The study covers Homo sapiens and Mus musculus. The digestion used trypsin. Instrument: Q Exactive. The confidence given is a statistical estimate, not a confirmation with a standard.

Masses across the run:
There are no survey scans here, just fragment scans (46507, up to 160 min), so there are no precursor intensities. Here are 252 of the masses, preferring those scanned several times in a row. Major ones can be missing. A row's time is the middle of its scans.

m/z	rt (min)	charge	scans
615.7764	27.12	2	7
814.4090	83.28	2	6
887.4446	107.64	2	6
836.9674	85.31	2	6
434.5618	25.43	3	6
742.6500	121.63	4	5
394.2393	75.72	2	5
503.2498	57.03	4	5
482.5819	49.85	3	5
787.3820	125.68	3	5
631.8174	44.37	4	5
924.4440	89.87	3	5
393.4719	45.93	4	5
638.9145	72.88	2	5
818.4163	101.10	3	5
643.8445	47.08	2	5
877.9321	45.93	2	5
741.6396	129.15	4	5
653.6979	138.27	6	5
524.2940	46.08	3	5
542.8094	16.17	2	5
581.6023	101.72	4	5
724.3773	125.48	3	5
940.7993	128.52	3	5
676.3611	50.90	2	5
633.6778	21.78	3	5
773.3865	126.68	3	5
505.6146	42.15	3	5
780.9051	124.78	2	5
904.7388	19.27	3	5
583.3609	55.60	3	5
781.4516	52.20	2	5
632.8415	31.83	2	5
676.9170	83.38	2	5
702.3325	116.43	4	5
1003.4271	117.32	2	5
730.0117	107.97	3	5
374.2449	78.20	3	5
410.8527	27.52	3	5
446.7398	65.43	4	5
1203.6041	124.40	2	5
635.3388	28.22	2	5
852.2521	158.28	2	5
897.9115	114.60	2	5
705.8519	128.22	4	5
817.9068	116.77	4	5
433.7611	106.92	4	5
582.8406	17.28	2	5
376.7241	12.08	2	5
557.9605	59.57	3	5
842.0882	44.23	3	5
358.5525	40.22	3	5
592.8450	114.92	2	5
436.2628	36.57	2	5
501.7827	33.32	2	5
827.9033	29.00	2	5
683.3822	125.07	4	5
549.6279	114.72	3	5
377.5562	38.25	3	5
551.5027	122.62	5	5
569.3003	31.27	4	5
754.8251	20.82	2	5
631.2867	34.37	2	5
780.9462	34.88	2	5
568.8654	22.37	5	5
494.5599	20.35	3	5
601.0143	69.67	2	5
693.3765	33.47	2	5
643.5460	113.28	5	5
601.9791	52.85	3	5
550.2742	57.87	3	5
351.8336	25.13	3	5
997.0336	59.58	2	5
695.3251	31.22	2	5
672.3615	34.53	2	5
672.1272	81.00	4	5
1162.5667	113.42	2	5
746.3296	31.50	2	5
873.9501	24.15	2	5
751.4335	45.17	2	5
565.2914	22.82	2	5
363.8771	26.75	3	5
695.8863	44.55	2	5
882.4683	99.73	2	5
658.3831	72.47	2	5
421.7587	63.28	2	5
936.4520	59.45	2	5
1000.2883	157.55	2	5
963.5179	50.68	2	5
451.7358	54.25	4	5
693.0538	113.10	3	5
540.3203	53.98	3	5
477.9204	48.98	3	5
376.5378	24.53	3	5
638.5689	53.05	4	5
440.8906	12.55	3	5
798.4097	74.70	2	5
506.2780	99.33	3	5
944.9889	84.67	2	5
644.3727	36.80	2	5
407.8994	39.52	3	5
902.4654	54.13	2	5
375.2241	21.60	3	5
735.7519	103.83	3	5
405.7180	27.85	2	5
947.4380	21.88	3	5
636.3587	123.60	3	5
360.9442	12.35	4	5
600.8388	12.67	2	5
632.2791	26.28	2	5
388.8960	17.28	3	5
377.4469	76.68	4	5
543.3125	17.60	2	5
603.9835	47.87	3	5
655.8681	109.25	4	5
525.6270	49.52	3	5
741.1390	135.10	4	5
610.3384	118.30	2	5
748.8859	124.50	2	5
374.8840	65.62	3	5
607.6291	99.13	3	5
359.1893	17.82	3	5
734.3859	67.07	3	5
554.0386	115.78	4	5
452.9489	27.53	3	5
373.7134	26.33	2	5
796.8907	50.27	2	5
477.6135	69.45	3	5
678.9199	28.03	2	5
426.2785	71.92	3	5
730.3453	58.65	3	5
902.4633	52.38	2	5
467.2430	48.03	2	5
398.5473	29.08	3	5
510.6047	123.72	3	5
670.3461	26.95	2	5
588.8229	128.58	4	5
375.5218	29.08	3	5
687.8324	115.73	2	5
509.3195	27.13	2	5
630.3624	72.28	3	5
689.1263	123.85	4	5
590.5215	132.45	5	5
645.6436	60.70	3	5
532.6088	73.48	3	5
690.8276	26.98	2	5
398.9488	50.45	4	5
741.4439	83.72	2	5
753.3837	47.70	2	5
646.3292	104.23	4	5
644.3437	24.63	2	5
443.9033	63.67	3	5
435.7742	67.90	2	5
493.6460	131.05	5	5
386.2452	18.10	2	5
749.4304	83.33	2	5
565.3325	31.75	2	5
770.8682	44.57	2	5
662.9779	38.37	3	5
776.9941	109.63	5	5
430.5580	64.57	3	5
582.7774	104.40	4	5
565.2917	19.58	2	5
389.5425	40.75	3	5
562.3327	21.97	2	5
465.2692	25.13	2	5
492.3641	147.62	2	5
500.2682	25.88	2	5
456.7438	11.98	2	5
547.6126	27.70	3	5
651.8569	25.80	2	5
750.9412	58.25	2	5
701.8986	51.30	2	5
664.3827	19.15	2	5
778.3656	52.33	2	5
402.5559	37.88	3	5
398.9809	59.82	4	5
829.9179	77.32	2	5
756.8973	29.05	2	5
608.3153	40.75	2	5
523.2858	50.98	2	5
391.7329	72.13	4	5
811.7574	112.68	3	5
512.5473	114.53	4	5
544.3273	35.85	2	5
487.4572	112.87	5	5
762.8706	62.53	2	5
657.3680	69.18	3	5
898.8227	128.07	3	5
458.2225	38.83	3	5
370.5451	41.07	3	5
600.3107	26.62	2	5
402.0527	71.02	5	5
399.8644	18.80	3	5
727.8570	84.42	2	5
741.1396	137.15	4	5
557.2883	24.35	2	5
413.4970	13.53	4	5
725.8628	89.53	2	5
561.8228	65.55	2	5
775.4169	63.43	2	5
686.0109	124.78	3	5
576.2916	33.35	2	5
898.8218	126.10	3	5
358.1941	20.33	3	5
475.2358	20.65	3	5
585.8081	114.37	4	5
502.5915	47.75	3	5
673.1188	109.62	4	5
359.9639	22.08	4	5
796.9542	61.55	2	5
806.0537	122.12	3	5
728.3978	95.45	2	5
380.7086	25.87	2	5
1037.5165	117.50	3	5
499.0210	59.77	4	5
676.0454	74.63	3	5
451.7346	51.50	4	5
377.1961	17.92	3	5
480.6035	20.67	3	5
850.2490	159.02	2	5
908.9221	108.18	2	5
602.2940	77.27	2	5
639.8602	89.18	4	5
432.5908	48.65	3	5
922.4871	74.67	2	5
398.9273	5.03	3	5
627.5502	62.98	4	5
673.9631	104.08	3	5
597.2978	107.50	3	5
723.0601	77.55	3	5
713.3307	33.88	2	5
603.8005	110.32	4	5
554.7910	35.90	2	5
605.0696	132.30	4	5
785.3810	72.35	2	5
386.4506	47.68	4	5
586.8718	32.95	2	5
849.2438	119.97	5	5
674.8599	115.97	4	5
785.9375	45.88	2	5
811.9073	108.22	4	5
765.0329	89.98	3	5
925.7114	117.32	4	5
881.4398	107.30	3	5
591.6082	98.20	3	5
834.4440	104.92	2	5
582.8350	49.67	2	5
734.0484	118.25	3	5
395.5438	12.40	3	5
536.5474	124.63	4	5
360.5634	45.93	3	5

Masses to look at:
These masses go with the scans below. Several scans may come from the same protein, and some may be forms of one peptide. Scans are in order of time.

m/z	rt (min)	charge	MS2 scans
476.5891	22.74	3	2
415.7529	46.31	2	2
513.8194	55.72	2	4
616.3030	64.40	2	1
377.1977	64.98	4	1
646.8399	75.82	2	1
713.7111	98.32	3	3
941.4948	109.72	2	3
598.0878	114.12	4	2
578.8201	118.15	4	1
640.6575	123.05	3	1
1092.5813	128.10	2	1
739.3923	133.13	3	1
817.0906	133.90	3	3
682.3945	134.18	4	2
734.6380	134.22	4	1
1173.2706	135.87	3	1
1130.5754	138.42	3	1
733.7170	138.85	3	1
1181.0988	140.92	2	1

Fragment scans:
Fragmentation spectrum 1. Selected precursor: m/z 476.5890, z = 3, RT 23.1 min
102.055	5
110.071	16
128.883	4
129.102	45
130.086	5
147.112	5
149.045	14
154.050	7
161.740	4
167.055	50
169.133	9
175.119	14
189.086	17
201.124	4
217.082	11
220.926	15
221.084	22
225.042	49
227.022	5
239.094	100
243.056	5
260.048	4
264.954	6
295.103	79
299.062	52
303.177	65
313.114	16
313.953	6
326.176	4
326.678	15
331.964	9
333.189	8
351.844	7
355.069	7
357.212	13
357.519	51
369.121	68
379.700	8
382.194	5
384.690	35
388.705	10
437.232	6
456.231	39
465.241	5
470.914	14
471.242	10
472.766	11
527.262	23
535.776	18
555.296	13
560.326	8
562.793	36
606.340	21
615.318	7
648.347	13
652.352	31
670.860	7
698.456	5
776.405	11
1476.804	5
Explained peaks:
- y1 +R, 175.119
- y4 +GHS, 456.231
- y5 +V, 555.296
- y6 +P, 652.352
- y6++, 326.678
- y10++, 606.340
- y11++ +E, 670.860
- b2 +SE, 217.082
- b5 +FRK, 648.347
- b6 +Q, 776.405
- b6++, 388.705
- b7++ +P, 437.232
- y7-NH3++, 382.194
- b6-H2O++, 379.700
- a2, 189.086
- precursor-NH3+++, 470.914
- int(FRKQ), 560.326
- immonium E, 102.055
- immonium H, 110.071
Rank 1: SEFRKQPVGHSR
Confidence in the match: very strong

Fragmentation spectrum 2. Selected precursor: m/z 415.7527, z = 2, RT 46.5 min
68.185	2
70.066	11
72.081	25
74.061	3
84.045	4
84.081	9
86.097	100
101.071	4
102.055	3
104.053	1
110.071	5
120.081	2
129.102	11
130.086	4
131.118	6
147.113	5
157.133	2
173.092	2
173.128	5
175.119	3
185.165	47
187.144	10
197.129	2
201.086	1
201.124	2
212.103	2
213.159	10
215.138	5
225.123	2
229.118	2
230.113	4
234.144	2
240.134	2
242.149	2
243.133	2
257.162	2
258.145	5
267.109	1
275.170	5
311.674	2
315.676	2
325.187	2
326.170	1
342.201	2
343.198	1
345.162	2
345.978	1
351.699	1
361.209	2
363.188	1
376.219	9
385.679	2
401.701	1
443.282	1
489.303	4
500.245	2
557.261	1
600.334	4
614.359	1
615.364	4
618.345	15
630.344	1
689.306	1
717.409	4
Explained peaks:
- y1 +K, 147.113
- y2 +Q, 275.170
- y3 +T, 376.219
- y4 +L, 489.303
- y5 +E, 618.345
- y6 +V, 717.409
- b2 +LV, 213.159
- b3 +E, 342.201
- y1-H2O, 129.102
- y1-NH3, 130.086
- y2-H2O, 257.162
- y2-NH3, 258.145
- y5-H2O, 600.334
- a2, 185.165
- int(LT-CO), 187.144
- int(LT-H2O), 197.129
- int(VE-CO), 201.124
- int(TQ-H2O), 212.103
- int(LT), 215.138
- int(EL-H2O), 225.123
- int(VE), 229.118
- int(TQ), 230.113
- int(EL), 243.133
- int(LTQ-H2O), 325.187
- int(LTQ), 343.198
- immonium V, 72.081
- immonium T, 74.061
- immonium E-H2O, 84.045
- immonium K-NH3, 84.081
- immonium L/I, 86.097
- immonium Q, 101.071
- immonium E, 102.055
Rank 1: LVELTQK
Confidence in the match: very strong

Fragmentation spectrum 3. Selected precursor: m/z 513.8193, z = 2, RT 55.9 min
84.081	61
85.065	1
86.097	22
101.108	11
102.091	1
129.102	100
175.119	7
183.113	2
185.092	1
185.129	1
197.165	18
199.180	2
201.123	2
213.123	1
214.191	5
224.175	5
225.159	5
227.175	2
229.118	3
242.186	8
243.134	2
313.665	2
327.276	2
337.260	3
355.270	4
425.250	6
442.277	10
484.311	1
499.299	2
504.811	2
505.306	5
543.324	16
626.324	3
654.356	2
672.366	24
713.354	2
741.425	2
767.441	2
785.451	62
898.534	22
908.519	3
Explained peaks:
- y1 +R, 175.119
- y4 +PGI, 442.277
- y5 +T, 543.324
- y6 +E, 672.366
- y7 +I, 785.451
- y8 +I, 898.534
- b2 +KI, 242.186
- b3 +I, 355.270
- b4 +E, 484.311
- y4-NH3, 425.250
- y6-H2O, 654.356
- y7-H2O, 767.441
- b2-H2O, 224.175
- b2-NH3, 225.159
- b3-H2O, 337.260
- a1, 101.108
- a2, 214.191
- a3, 327.276
- precursor-H2O++, 504.811
- precursor-NH3++, 505.306
- int(II-CO), 199.180
- int(II), 227.175
- int(IE), 243.134
- immonium K-NH3, 84.081
- immonium L/I, 86.097
Rank 1: KIIETPGIR
Confidence in the match: very strong

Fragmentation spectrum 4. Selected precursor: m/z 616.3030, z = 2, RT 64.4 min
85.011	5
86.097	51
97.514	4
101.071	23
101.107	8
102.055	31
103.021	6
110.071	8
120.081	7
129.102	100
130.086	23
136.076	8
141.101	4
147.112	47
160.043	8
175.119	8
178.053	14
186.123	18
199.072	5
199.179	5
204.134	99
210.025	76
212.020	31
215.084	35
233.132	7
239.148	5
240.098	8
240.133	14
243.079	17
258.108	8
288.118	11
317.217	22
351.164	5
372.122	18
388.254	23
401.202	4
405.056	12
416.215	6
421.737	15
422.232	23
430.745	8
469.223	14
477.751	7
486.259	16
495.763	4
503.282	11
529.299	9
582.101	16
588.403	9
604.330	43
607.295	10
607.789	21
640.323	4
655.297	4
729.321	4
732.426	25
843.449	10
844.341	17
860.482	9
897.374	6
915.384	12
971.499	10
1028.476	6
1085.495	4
Explained peaks:
- y1 +K, 147.112
- y2 +G, 204.134
- y3 +L, 317.217
- y4 +A, 388.254
- y5 +D, 503.282
- y6 +T, 604.330
- y7 +K, 732.426
- y8 +Q, 860.482
- y8++, 430.745
- b2 +C[Pyro-carbamidomethyl]V, 243.079
- b3 +E, 372.122
- b6 +QKT, 729.321
- b7 +D, 844.341
- b8 +A, 915.384
- b9 +L, 1028.476
- b10 +G, 1085.495
- y1-H2O, 129.102
- y1-NH3, 130.086
- y2-H2O, 186.123
- y5-NH3, 486.259
- y8-NH3, 843.449
- y8-H2O++, 421.737
- y8-NH3++, 422.232
- b8-H2O, 897.374
- a2, 215.084
- precursor-H2O++, 607.295
- precursor-NH3++, 607.789
- int(EQ-H2O), 240.098
- int(EQ), 258.108
- int(TDA), 288.118
- int(TDAL), 401.202
- int(KTDA), 416.215
- immonium L/I, 86.097
- immonium Q, 101.071
- immonium K, 101.107
- immonium E, 102.055
Rank 1: C[Pyro-carbamidomethyl]VEQKTDALGK
Confidence in the match: moderate

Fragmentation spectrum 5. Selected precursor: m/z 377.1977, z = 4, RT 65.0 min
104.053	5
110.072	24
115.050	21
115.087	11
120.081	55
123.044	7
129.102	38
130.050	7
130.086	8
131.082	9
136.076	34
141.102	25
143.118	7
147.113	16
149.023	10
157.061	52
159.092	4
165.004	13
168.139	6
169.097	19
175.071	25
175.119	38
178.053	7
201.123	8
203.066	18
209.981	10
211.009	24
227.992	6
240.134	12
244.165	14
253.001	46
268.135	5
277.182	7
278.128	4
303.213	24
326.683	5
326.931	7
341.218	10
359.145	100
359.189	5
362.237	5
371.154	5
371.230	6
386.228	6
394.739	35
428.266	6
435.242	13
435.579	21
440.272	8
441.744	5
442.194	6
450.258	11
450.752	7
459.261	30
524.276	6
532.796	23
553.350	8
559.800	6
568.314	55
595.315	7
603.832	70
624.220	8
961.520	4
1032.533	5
Explained peaks:
- y1 +R, 175.119
- y2 +K, 303.213
- y6++, 394.739
- y7++ +E, 459.261
- y8++ +F, 532.796
- y9++ +A, 568.314
- y10++ +A, 603.832
- y11+++ +P, 435.242
- y11++++, 326.683
- b2 +SD, 203.066
- b4 +PA, 371.154
- b5 +A, 442.194
- y6-NH3++, 386.228
- y7-H2O++, 450.258
- y7-NH3++, 450.752
- y9-NH3++, 559.800
- y10-NH3++, 595.315
- a2, 175.071
- int(PAA), 240.134
- int(LEK), 371.230
- immonium F, 120.081
- y11++++ iso1, 326.931
Rank 1: SDPAAFESRLEKR
Confidence in the match: very strong

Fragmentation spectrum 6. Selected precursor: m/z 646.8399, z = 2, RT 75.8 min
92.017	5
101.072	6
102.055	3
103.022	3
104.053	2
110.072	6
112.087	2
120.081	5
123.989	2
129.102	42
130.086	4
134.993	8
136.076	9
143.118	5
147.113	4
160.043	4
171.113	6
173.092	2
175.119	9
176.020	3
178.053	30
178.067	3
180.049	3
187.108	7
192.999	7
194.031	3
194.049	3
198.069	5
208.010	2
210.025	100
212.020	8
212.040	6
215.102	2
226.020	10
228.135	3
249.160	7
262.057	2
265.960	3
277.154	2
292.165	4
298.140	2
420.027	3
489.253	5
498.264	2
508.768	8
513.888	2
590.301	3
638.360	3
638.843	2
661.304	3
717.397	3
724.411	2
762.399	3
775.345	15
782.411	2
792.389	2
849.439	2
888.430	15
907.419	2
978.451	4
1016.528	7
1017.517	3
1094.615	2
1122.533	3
Explained peaks:
- y1 +R, 175.119
- y3 +WQ, 489.253
- y5 +GD, 661.304
- y6 +N, 775.345
- y7 +I, 888.430
- y8 +K, 1016.528
- y8++, 508.768
- y9++ +Y, 590.301
- b2 +LY, 277.154
- a2, 249.160
- immonium Q, 101.072
- immonium R-NH3, 112.087
- immonium Y, 136.076
Rank 1: LYKINGDWQR
Confidence in the match: very strong

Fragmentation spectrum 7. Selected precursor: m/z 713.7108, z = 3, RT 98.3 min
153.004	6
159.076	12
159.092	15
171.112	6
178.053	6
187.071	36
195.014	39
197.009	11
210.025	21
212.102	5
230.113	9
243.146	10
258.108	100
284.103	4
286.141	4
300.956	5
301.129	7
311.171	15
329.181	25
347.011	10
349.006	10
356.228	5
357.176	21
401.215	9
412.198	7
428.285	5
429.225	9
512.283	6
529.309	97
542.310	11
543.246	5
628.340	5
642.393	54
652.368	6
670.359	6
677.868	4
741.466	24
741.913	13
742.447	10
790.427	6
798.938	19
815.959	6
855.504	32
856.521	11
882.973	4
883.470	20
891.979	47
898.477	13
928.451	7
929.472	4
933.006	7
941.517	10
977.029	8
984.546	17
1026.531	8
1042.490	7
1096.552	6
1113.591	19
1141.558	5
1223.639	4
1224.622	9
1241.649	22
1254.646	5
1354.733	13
Explained peaks:
- y4, 529.309
- y5 +I, 642.393
- y6 +V, 741.466
- y7 +N, 855.504
- y8 +E, 984.546
- y9 +E, 1113.591
- y10 +Q, 1241.649
- y11 +I, 1354.733
- y11++, 677.868
- y12++ +K, 741.913
- y13++ +N, 798.938
- y14++ +W, 891.979
- y15++ +V, 941.517
- y16++ +A, 977.029
- b2 +AD, 187.071
- b3 +A, 258.108
- b4 +V, 357.176
- b8, 898.477
- b9 +Q, 1026.531
- y4-NH3, 512.283
- y9-NH3, 1096.552
- y10-H2O, 1223.639
- y10-NH3, 1224.622
- y13-NH3++, 790.427
- y14-H2O++, 882.973
- y14-NH3++, 883.470
- y15-NH3++, 933.006
- a2, 159.076
- a3, 230.113
- a4, 329.181
- int(AV), 171.112
- int(NK), 243.146
- int(DAV), 286.141
- int(WN), 301.129
- int(NKI), 356.228
- int(WNK), 429.225
- int(WNKI), 542.310
- immonium W, 159.092
Rank 1: ADAVWNKIQEENVIPREK
Confidence in the match: very strong

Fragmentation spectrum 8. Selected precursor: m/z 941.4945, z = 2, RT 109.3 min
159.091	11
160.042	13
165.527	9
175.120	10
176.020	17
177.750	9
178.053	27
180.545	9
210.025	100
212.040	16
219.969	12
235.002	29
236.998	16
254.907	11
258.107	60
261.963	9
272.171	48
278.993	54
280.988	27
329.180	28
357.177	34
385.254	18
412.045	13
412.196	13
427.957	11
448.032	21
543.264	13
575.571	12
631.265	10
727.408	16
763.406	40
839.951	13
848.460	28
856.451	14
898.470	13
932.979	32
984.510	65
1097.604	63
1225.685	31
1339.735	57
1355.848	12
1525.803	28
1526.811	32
Compared with scan 7, the neutral mass is about 257.14 Da lighter. Shared peaks include scan 7's b3, b4 and b8. Shifted by that mass: scan 7's y4 to 272.171 (y2 here), y5 to 385.254 (y3 here), y8 to 727.408 (y6 here), y9 to 856.451 (y7 here), y10 to 984.510 (y8 here).
Explained peaks:
- y1 +R, 175.120
- y2 +P, 272.171
- y3 +I, 385.254
- y6 +ENV, 727.408
- y7 +E, 856.451
- y8 +Q, 984.510
- y9 +I, 1097.604
- y10 +K, 1225.685
- y11 +N, 1339.735
- y12 +W, 1525.803
- y12++, 763.406
- y14++ +AV, 848.460
- b3 +ADA, 258.107
- b4 +V, 357.177
- b5 +W, 543.264
- b8 +NKI, 898.470
- y14-NH3++, 839.951
- a4, 329.180
- precursor-NH3++, 932.979
- immonium W, 159.091
- y12 iso1, 1526.811
Rank 1: ADAVWNKIQEENVIPR
Confidence in the match: very strong

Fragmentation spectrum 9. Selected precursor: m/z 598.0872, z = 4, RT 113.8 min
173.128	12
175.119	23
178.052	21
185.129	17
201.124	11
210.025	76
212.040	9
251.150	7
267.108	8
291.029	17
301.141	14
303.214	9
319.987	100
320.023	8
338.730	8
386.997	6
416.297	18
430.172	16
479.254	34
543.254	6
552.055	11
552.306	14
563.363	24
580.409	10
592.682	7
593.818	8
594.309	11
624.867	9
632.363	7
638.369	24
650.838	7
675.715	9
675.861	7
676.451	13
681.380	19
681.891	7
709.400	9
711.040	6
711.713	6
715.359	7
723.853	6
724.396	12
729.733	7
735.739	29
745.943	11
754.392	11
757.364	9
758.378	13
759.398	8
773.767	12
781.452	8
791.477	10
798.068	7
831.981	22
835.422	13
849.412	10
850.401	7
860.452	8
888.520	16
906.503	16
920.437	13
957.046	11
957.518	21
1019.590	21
Explained peaks:
- y1 +R, 175.119
- y2 +K, 303.214
- y3 +L, 416.297
- y4 +F, 563.363
- y5 +L, 676.451
- y5++, 338.730
- y6 +D, 791.477
- y7 +D, 906.503
- y8 +L, 1019.590
- y10++ +TK, 624.867
- y11++ +N, 681.891
- y12++ +K, 745.943
- y13++ +A, 781.452
- y14++ +T, 831.981
- y15++ +L, 888.520
- y15+++, 592.682
- y16++ +H, 957.046
- y16+++, 638.369
- y17+++ +E, 681.380
- y18+++ +Y, 735.739
- y18++++, 552.055
- b2 +AL, 185.129
- int(YEH), 430.172
- int(LYEH), 543.254
- y18++++ iso1, 552.306
Rank 1: ALYEHLTAKNTKLDDLFLKR
Confidence in the match: very strong

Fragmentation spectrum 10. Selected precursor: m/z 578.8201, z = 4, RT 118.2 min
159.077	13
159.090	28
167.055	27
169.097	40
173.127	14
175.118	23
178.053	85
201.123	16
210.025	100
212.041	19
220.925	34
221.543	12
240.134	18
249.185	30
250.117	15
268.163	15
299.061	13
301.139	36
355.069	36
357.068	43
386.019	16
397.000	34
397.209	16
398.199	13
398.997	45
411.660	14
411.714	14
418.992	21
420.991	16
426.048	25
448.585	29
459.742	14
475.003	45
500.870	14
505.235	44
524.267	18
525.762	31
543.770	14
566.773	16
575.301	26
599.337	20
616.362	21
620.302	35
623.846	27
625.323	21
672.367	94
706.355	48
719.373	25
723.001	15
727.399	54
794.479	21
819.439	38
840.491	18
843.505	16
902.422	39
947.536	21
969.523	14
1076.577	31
Explained peaks:
- y1 +R, 175.118
- y6, 706.355
- y7 +I, 819.439
- y8 +K, 947.536
- y9 +E, 1076.577
- y11++ +AV, 623.846
- y12++ +P, 672.367
- y12+++, 448.585
- b5, 599.337
- b6 +Q, 727.399
- b7 +L, 840.491
- b8 +E, 969.523
- int(PAV), 268.163
- int(EPAV), 397.209
Rank 1: KVIEEQLEPAVEKISIMAER
Confidence in the match: very strong

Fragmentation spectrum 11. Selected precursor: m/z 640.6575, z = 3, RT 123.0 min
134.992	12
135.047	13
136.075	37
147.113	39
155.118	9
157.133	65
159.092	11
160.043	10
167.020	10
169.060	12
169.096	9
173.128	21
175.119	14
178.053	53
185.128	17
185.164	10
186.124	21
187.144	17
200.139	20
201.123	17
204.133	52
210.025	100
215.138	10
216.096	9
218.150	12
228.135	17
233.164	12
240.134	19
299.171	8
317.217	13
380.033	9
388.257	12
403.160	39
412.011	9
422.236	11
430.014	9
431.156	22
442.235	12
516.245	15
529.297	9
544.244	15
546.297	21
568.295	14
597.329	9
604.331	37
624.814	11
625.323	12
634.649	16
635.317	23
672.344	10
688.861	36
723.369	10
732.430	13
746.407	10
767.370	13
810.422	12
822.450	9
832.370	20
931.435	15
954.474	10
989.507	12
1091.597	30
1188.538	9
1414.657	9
Explained peaks:
- y1 +K, 147.113
- y2 +G, 204.133
- y3 +L, 317.217
- y4 +A, 388.257
- y6 +TD, 604.331
- y7 +K, 732.430
- y9 +EQ, 989.507
- y11++ +C[Carbamidomethyl]V, 624.814
- y12++ +K, 688.861
- y14+++ +FI, 546.297
- b2 +[Gln->pyro-Glu]-QG, 169.060
- b4 +DF, 431.156
- b5 +I, 544.244
- b6 +K, 672.344
- b7 +C[Carbamidomethyl], 832.370
- b8 +V, 931.435
- b10 +EQ, 1188.538
- y2-H2O, 186.124
- y8-NH3++, 422.236
- y14-NH3++, 810.422
- a4, 403.160
- a5, 516.245
- precursor-H2O+++, 634.649
Rank 1: [Gln->pyro-Glu]-QGDFIKC[Carbamidomethyl]VEQKTDALGK
Confidence in the match: very strong

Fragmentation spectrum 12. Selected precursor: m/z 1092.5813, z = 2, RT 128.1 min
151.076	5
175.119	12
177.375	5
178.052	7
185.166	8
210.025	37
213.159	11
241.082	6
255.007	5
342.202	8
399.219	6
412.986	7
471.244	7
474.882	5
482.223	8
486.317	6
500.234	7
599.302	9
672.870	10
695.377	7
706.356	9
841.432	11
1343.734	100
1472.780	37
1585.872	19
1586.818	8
Compared with scan 10, the neutral mass is about 128.10 Da lighter. Shared peaks include scan 10's y1 and y6. Moved by the same mass: that scan's b5 to 471.244 (b4 here), b6 to 599.302 (b5 here), b8 to 841.432 (b7 here).
Explained peaks:
- y1 +R, 175.119
- y6, 706.356
- y12, 1343.734
- y13 +E, 1472.780
- y14 +L, 1585.872
- b2 +VI, 213.159
- b3 +E, 342.202
- b4 +E, 471.244
- b5 +Q, 599.302
- b7 +LE, 841.432
- a2, 185.166
- int(IEEQ), 500.234
Rank 1: VIEEQLEPAVEKISIMAER
Confidence in the match: strong

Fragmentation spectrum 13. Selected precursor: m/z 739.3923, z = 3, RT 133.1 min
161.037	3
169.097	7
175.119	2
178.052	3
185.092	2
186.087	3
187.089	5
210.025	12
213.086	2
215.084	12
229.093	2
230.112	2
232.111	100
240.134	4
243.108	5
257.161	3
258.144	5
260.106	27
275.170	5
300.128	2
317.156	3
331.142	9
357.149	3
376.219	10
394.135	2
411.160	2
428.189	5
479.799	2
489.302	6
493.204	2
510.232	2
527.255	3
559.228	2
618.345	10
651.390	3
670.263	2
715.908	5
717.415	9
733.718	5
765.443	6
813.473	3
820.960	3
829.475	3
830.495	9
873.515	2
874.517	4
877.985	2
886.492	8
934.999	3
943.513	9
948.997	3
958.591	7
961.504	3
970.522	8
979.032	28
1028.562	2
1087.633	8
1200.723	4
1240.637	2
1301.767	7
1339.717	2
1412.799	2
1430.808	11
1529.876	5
Compared with scan 2, the neutral mass is about 1385.66 Da heavier. Shared peaks include that scan's y2, y3, y4, y5 and y6.
Explained peaks:
- y2 +QK, 275.170
- y3 +T, 376.219
- y4 +L, 489.302
- y5 +E, 618.345
- y6 +V, 717.415
- y7 +L, 830.495
- y8 +K, 958.591
- y8++, 479.799
- y9 +E, 1087.633
- y10 +L, 1200.723
- y11 +T, 1301.767
- y11++, 651.390
- y12 +E, 1430.808
- y12++, 715.908
- y13 +V, 1529.876
- y13++, 765.443
- y14++ +Q, 829.475
- y15++ +N, 886.492
- y16++ +N, 943.513
- y17++ +A, 979.032
- y18++ +V, 1028.562
- b2 +C[Carbamidomethyl]V, 260.106
- b3 +A, 331.142
- b5 +NN, 559.228
- y2-H2O, 257.161
- y2-NH3, 258.144
- y7-NH3, 813.473
- y12-H2O, 1412.799
- y14-NH3++, 820.960
- y15-NH3++, 877.985
- y16-NH3++, 934.999
- y17-NH3++, 970.522
- b6-NH3, 670.263
- a2, 232.111
- precursor-NH3+++, 733.718
- int(AN), 186.087
- int(NN), 229.093
- int(TQ), 230.112
- int(NQ), 243.108
- int(ANN), 300.128
- int(NNQ), 357.149
- int(ANNQ), 428.189
Rank 1: C[Carbamidomethyl]VANNQVETLEKLVELTQK
Confidence in the match: very strong

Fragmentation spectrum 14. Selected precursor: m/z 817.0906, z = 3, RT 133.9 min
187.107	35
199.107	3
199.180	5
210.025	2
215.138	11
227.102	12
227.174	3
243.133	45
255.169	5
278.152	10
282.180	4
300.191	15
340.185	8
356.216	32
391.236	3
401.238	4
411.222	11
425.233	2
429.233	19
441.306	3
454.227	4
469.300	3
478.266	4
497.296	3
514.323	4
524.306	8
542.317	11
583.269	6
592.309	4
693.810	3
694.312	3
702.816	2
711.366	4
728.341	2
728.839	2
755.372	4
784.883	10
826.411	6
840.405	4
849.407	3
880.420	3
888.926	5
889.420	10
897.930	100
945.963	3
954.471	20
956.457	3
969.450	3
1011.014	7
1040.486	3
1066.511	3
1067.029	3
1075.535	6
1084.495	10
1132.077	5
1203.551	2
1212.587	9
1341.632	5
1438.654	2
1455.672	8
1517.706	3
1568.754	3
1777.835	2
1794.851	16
Explained peaks:
- y2 +MK, 278.152
- y3 +L, 391.236
- y4 +S, 478.266
- y5 +N, 592.309
- y6 +Y, 755.372
- y7 +A, 826.411
- y9 +EE, 1084.495
- y10 +K, 1212.587
- y11 +E, 1341.632
- y12 +N, 1455.672
- y12++, 728.341
- y13 +L, 1568.754
- y13++, 784.883
- y14++ +E, 849.407
- y15 +P, 1794.851
- y15++, 897.930
- y16++ +I, 954.471
- y17++ +L, 1011.014
- y18++ +E, 1075.535
- y19++ +L, 1132.077
- b2 +SV, 187.107
- b3 +L, 300.191
- b4 +E, 429.233
- b5 +L, 542.317
- y12-NH3, 1438.654
- y14-H2O++, 840.405
- y15-NH3, 1777.835
- y15-H2O++, 888.926
- y15-NH3++, 889.420
- y16-NH3++, 945.963
- y18-NH3++, 1067.029
- b3-H2O, 282.180
- b4-H2O, 411.222
- b5-H2O, 524.306
- a4, 401.238
- a5, 514.323
- int(PE-CO), 199.107
- int(LI-CO), 199.180
- int(LE-CO), 215.138
- int(PE), 227.102
- int(LI), 227.174
- int(LE), 243.133
- int(IPE), 340.185
- int(LEL), 356.216
- int(PELN), 454.227
- int(LELI), 469.300
- int(PELNE), 583.269
- int(PELNEK), 711.366
- y12++ iso1, 728.839
Rank 1: SVLELIPELNEKEEAYNSLMK
Confidence in the match: very strong

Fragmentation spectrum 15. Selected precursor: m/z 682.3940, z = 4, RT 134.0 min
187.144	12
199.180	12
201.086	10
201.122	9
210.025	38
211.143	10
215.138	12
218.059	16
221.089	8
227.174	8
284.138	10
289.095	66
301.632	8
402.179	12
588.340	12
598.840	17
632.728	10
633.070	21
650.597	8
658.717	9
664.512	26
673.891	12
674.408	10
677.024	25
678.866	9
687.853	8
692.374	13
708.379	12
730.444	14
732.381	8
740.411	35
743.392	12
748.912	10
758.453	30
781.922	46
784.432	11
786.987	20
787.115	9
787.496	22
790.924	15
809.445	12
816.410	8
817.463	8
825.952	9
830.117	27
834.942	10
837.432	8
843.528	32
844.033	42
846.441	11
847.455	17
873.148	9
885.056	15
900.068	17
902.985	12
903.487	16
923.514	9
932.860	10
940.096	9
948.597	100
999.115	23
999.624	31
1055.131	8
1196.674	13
Explained peaks:
- y7, 817.463
- y12++, 730.444
- y13++ +L, 786.987
- y14++ +L, 843.528
- y15++ +I, 900.068
- y16++ +P, 948.597
- y16+++, 632.728
- y17++ +T, 999.115
- b2 +C[Carbamidomethyl]G, 218.059
- b3 +A, 289.095
- b4 +I, 402.179
- y13++ iso1, 787.496
- y14++ iso1, 844.033
- y17++ iso1, 999.624
Rank 1: C[Carbamidomethyl]GAIAEQTPILLLFLLRNSRKQGK
Confidence in the match: strong

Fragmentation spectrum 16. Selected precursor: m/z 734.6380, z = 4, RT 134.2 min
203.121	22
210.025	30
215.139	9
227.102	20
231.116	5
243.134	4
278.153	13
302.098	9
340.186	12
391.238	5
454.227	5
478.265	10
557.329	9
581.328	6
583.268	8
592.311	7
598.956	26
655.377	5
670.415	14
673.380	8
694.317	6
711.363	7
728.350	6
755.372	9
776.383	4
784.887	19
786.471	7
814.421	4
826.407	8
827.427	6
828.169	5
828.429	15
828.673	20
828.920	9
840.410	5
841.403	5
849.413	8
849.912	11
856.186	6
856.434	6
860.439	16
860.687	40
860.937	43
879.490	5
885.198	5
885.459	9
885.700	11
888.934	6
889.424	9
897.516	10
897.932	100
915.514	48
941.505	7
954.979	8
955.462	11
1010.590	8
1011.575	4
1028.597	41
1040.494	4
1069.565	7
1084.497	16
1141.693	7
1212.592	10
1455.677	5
Relative to scan 14, this peptide measures about 486.27 Da heavier. The peaks in common include that scan's y7, y9, y10, y12, y12++, y13++, y14++ and y15++. Moved by the same mass: that scan's b2 to 673.380 (b7 here), b3 to 786.471 (b8 here), b4 to 915.514 (b9 here), b5 to 1028.597 (b10 here).
Explained peaks:
- y2 +MK, 278.153
- y3 +L, 391.238
- y4 +S, 478.265
- y5 +N, 592.311
- y6 +Y, 755.372
- y7 +A, 826.407
- y8 +E, 955.462
- y9 +E, 1084.497
- y10 +K, 1212.592
- y12 +NE, 1455.677
- y12++, 728.350
- y13++ +L, 784.887
- y14++ +E, 849.413
- y15++ +P, 897.932
- y15+++, 598.956
- b7, 673.380
- b8 +L, 786.471
- b9 +E, 915.514
- b10 +L, 1028.597
- b11 +I, 1141.693
- y14-H2O++, 840.410
- y15-H2O++, 888.934
- y15-NH3++, 889.424
- b7-H2O, 655.377
- b9-H2O, 897.516
- b10-H2O, 1010.590
- b10-NH3, 1011.575
- int(LE-CO), 215.139
- int(PE), 227.102
- int(LE), 243.134
- int(IPE), 340.186
- int(PELN), 454.227
- int(PELNE), 583.268
- int(PELNEK), 711.363
- y14++ iso1, 849.912
Rank 1: ASTVKSVLELIPELNEKEEAYNSLMK
Confidence in the match: very strong

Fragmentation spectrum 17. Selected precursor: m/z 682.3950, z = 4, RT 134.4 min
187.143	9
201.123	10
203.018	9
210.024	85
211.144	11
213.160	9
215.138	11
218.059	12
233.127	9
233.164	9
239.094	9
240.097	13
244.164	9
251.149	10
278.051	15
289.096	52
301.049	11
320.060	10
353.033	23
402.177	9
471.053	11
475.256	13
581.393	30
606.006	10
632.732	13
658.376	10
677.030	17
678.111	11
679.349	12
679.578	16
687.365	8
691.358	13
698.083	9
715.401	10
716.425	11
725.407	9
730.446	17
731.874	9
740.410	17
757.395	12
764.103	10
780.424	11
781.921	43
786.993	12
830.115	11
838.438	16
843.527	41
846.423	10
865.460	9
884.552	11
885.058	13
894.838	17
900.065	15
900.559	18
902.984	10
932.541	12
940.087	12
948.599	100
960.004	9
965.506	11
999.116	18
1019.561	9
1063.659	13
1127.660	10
The same precursor as scan 15 and at about the same time. Shared peaks include scan 15's b4, y12++, y13++, y14++, y15++, y16++, y16+++ and y17++.
Explained peaks:
- y12++, 730.446
- y13++ +L, 786.993
- y14++ +L, 843.527
- y15++ +I, 900.065
- y16++ +P, 948.599
- y16+++, 632.732
- y17++ +T, 999.116
- y19++ +EQ, 1127.660
- b2 +C[Carbamidomethyl]G, 218.059
- b3 +A, 289.096
- b4 +I, 402.177
- y16-NH3++, 940.087
Rank 1: C[Carbamidomethyl]GAIAEQTPILLLFLLRNSRKQGK
Confidence in the match: strong

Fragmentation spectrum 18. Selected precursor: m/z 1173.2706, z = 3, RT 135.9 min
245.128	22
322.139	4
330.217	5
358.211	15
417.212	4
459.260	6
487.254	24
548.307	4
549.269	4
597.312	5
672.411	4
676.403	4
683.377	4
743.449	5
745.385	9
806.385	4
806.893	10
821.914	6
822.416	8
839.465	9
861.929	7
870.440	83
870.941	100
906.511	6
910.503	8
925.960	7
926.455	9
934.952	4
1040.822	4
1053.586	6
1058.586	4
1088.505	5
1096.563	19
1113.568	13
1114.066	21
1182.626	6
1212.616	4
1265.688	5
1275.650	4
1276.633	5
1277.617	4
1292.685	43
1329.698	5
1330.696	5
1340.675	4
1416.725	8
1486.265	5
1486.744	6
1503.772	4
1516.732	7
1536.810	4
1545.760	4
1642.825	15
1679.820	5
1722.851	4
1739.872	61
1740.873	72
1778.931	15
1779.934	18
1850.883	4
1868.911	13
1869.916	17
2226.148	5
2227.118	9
Explained peaks:
- y5, 672.411
- y6 +A, 743.449
- y7 +Y, 906.511
- y8 +F, 1053.586
- y9 +E, 1182.626
- y10 +F, 1329.698
- y11 +S, 1416.725
- y12 +E, 1545.760
- y13 +P, 1642.825
- y13++, 821.914
- y14 +P, 1739.872
- y14++, 870.440
- y15 +E, 1868.911
- y15++, 934.952
- y18++ +PFI, 1113.568
- b3 +YAS, 322.139
- b5 +LL, 548.307
- b6 +K, 676.403
- b7 +Y, 839.465
- b8 +A, 910.503
- b10 +GE, 1096.563
- b11++ +P, 597.312
- b12 +V, 1292.685
- b14 +PF, 1536.810
- b16 +IE, 1778.931
- y14-NH3, 1722.851
- y14-NH3++, 861.929
- y15-H2O, 1850.883
- y15-H2O++, 925.960
- y15-NH3++, 926.455
- b4-H2O, 417.212
- b12-NH3, 1275.650
- int(PF), 245.128
- int(PFI), 358.211
- int(PFIE), 487.254
- int(PVPFIE), 683.377
- y13++ iso1, 822.416
- y14++ iso1, 870.941
- y18++ iso1, 1114.066
- y10 iso1, 1330.696
- y14 iso1, 1740.873
- b16 iso1, 1779.934
- y15 iso1, 1869.916
Rank 1: YASLLKYAGEPVPFIEPPESFEFYAQQLRK
Confidence in the match: very strong

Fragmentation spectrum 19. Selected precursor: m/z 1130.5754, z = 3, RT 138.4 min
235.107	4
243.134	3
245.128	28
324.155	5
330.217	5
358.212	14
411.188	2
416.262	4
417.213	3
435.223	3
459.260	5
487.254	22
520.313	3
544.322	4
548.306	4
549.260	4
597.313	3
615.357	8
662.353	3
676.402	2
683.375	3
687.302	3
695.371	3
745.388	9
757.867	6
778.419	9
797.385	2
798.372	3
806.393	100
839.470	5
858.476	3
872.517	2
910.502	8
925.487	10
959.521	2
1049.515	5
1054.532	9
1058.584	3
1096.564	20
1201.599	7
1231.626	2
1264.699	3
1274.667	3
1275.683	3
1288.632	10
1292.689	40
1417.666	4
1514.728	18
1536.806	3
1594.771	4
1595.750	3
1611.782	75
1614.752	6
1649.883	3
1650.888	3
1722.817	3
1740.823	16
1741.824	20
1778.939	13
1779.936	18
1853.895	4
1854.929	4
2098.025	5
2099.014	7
Relative to scan 18, the neutral mass is about 128.09 Da lighter. Recurring here: that scan's b6, b7, b8, b10, b11++, b12, b14 and b16. Shifted by that mass: scan 18's y5 to 544.322 (y4 here), y6 to 615.357 (y5 here), y7 to 778.419 (y6 here), y8 to 925.487 (y7 here), y9 to 1054.532 (y8 here).
Explained peaks:
- y3 +QLR, 416.262
- y4 +Q, 544.322
- y5 +A, 615.357
- y6 +Y, 778.419
- y7 +F, 925.487
- y8 +E, 1054.532
- y9 +F, 1201.599
- y10 +S, 1288.632
- y11 +E, 1417.666
- y12 +P, 1514.728
- y12++, 757.867
- y13 +P, 1611.782
- y13++, 806.393
- y14 +E, 1740.823
- y15 +I, 1853.895
- y17 +PF, 2098.025
- y17++, 1049.515
- b2 +YA, 235.107
- b4 +SL, 435.223
- b5 +L, 548.306
- b6 +K, 676.402
- b7 +Y, 839.470
- b8 +A, 910.502
- b10 +GE, 1096.564
- b11++ +P, 597.313
- b12 +V, 1292.689
- b13++ +P, 695.371
- b14 +F, 1536.806
- b15 +I, 1649.883
- b16 +E, 1778.939
- y13-H2O++, 797.385
- y14-H2O, 1722.817
- b4-H2O, 417.213
- b12-H2O, 1274.667
- a5, 520.313
- a12, 1264.699
- int(IE), 243.134
- int(PF), 245.128
- int(EPP), 324.155
- int(PFI), 358.212
- int(PPES), 411.188
- int(PFIE), 487.254
- int(PVPFIE), 683.375
- int(PPESFE), 687.302
- b15 iso1, 1650.888
- y14 iso1, 1741.824
- b16 iso1, 1779.936
- y17 iso1, 2099.014
Rank 1: YASLLKYAGEPVPFIEPPESFEFYAQQLR
Confidence in the match: very strong

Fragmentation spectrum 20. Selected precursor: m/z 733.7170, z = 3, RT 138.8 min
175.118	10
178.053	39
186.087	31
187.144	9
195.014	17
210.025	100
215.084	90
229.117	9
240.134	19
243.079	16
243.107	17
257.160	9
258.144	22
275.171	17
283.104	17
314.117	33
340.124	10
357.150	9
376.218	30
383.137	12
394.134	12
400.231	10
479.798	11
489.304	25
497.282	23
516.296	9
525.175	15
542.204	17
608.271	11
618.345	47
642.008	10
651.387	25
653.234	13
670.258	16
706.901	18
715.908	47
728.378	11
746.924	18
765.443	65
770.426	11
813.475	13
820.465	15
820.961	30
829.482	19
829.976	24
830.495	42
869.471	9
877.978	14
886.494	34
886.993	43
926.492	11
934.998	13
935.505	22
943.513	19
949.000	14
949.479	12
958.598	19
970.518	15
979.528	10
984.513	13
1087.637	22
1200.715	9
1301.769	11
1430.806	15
Against scan 13, this peptide measures about 17.03 Da lighter. Recurring here: that scan's y10, y11, y11++, y12, y12++, y13++, y15++ and y16++. Shifted by that mass: that scan's b2 to 243.079, b3 to 314.117, b5 to 542.204.
Explained peaks:
- y2 +QK, 275.171
- y3 +T, 376.218
- y4 +L, 489.304
- y5 +E, 618.345
- y7 +LV, 830.495
- y8 +K, 958.598
- y8++, 479.798
- y9 +E, 1087.637
- y10 +L, 1200.715
- y11 +T, 1301.769
- y11++, 651.387
- y12 +E, 1430.806
- y12++, 715.908
- y13++ +V, 765.443
- y15++ +NQ, 886.494
- y16++ +N, 943.513
- b2 +C[Pyro-carbamidomethyl]V, 243.079
- b3 +A, 314.117
- b5 +NN, 542.204
- b6 +Q, 670.258
- y2-H2O, 257.160
- y2-NH3, 258.144
- y7-NH3, 813.475
- y12-H2O++, 706.901
- y14-H2O++, 820.465
- y14-NH3++, 820.961
- y15-NH3++, 877.978
- y16-NH3++, 934.998
- y17-NH3++, 970.518
- b5-NH3, 525.175
- b6-NH3, 653.234
- a2, 215.084
- int(AN), 186.087
- int(VE), 229.117
- int(NQ), 243.107
- int(NNQ), 357.150
- y15++ iso1, 886.993
- y16-NH3++ iso1, 935.505
Rank 1: C[Pyro-carbamidomethyl]VANNQVETLEKLVELTQK
Confidence in the match: moderate

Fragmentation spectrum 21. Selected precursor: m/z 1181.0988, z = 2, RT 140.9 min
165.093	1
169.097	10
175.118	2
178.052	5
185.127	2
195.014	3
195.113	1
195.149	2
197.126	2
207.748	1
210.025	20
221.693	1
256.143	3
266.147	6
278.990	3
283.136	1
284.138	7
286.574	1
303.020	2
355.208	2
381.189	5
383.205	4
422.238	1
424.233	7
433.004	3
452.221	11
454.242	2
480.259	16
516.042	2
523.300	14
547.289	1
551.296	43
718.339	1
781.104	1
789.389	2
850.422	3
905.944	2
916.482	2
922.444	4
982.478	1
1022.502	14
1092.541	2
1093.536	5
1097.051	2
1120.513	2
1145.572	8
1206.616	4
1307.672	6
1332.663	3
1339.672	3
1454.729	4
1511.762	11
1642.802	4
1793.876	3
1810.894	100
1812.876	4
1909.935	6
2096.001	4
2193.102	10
Explained peaks:
- y1 +R, 175.118
- y10, 1022.502
- y11 +A, 1093.536
- y12 +L, 1206.616
- y13 +T, 1307.672
- y14 +F, 1454.729
- y15 +G, 1511.762
- y16 +M, 1642.802
- y18 +PA, 1810.894
- y18++, 905.944
- y19 +V, 1909.935
- y20 +W, 2096.001
- y21 +P, 2193.102
- y21++, 1097.051
- y22++ +P, 1145.572
- b2 +AP, 169.097
- b3 +P, 266.147
- b4 +W, 452.221
- b5 +V, 551.296
- b8 +PAM, 850.422
- b13, 1339.672
- y5-H2O, 547.289
- y18-NH3, 1793.876
- a4, 424.233
- a5, 523.300
- int(LA), 185.127
- int(PP), 195.113
- int(VP), 197.126
- int(PW-CO), 256.143
- int(PW), 284.138
- int(PPW), 381.189
- int(PWV), 383.205
- int(WVPA), 454.242
- int(PPWV), 480.259
Rank 1: APPWVPAMGFTLAPSLGCFVGSR
Confidence in the match: very strong

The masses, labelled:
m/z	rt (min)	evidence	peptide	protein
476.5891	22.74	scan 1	SEFRKQPVGHSR	ATPAF1
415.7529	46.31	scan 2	LVELTQK	LRPPRC (or a close relative)
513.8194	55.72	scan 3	KIIETPGIR	LRPPRC
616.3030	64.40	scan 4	C[Pyro-carbamidomethyl]VEQKTDALGK (uncertain)	ATPAF1, if the peptide is right
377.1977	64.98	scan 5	SDPAAFESRLEKR	ATPAF1
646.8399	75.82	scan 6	LYKINGDWQR	LRPPRC
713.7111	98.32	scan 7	ADAVWNKIQEENVIPREK	LRPPRC
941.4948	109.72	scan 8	ADAVWNKIQEENVIPR	LRPPRC
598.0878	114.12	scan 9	ALYEHLTAKNTKLDDLFLKR	LRPPRC
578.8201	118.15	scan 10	KVIEEQLEPAVEKISIMAER	LRPPRC
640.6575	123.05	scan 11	[Gln->pyro-Glu]-QGDFIKC[Carbamidomethyl]VEQKTDALGK	ATPAF1
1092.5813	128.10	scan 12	VIEEQLEPAVEKISIMAER	LRPPRC
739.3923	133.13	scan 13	C[Carbamidomethyl]VANNQVETLEKLVELTQK	LRPPRC
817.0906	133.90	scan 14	SVLELIPELNEKEEAYNSLMK	LRPPRC
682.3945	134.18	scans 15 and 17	C[Carbamidomethyl]GAIAEQTPILLLFLLRNSRKQGK	LRPPRC
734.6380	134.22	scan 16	ASTVKSVLELIPELNEKEEAYNSLMK	LRPPRC
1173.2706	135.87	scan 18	YASLLKYAGEPVPFIEPPESFEFYAQQLRK	LRPPRC
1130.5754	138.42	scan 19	YASLLKYAGEPVPFIEPPESFEFYAQQLR	LRPPRC
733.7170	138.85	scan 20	C[Pyro-carbamidomethyl]VANNQVETLEKLVELTQK (uncertain)	LRPPRC, if the peptide is right
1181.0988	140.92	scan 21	APPWVPAMGFTLAPSLGCFVGSR	TSPO

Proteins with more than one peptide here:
- Scans 1, 5 and 11: 3 peptides of ATP synthase mitochondrial F1 complex assembly factor 1 (ATPAF1, Q5TC12). These scans cover residues 90-131 of its 328 residues. Scan 4 may belong here too.
- Scans 2, 3, 6, 7, 8, 9, 10, 12, 13, 14, 15, 16, 17, 18 and 19: 14 peptides of Leucine-rich PPR motif-containing protein, mitochondrial (LRPPRC, P42704). These scans cover residues 909-917, 930-948, 964-991, 1224-1243, 1277-1326 and 1339-1388 of its 1394 residues. 1 of the peptides could also come from a close relative. Scan 20 may belong here too.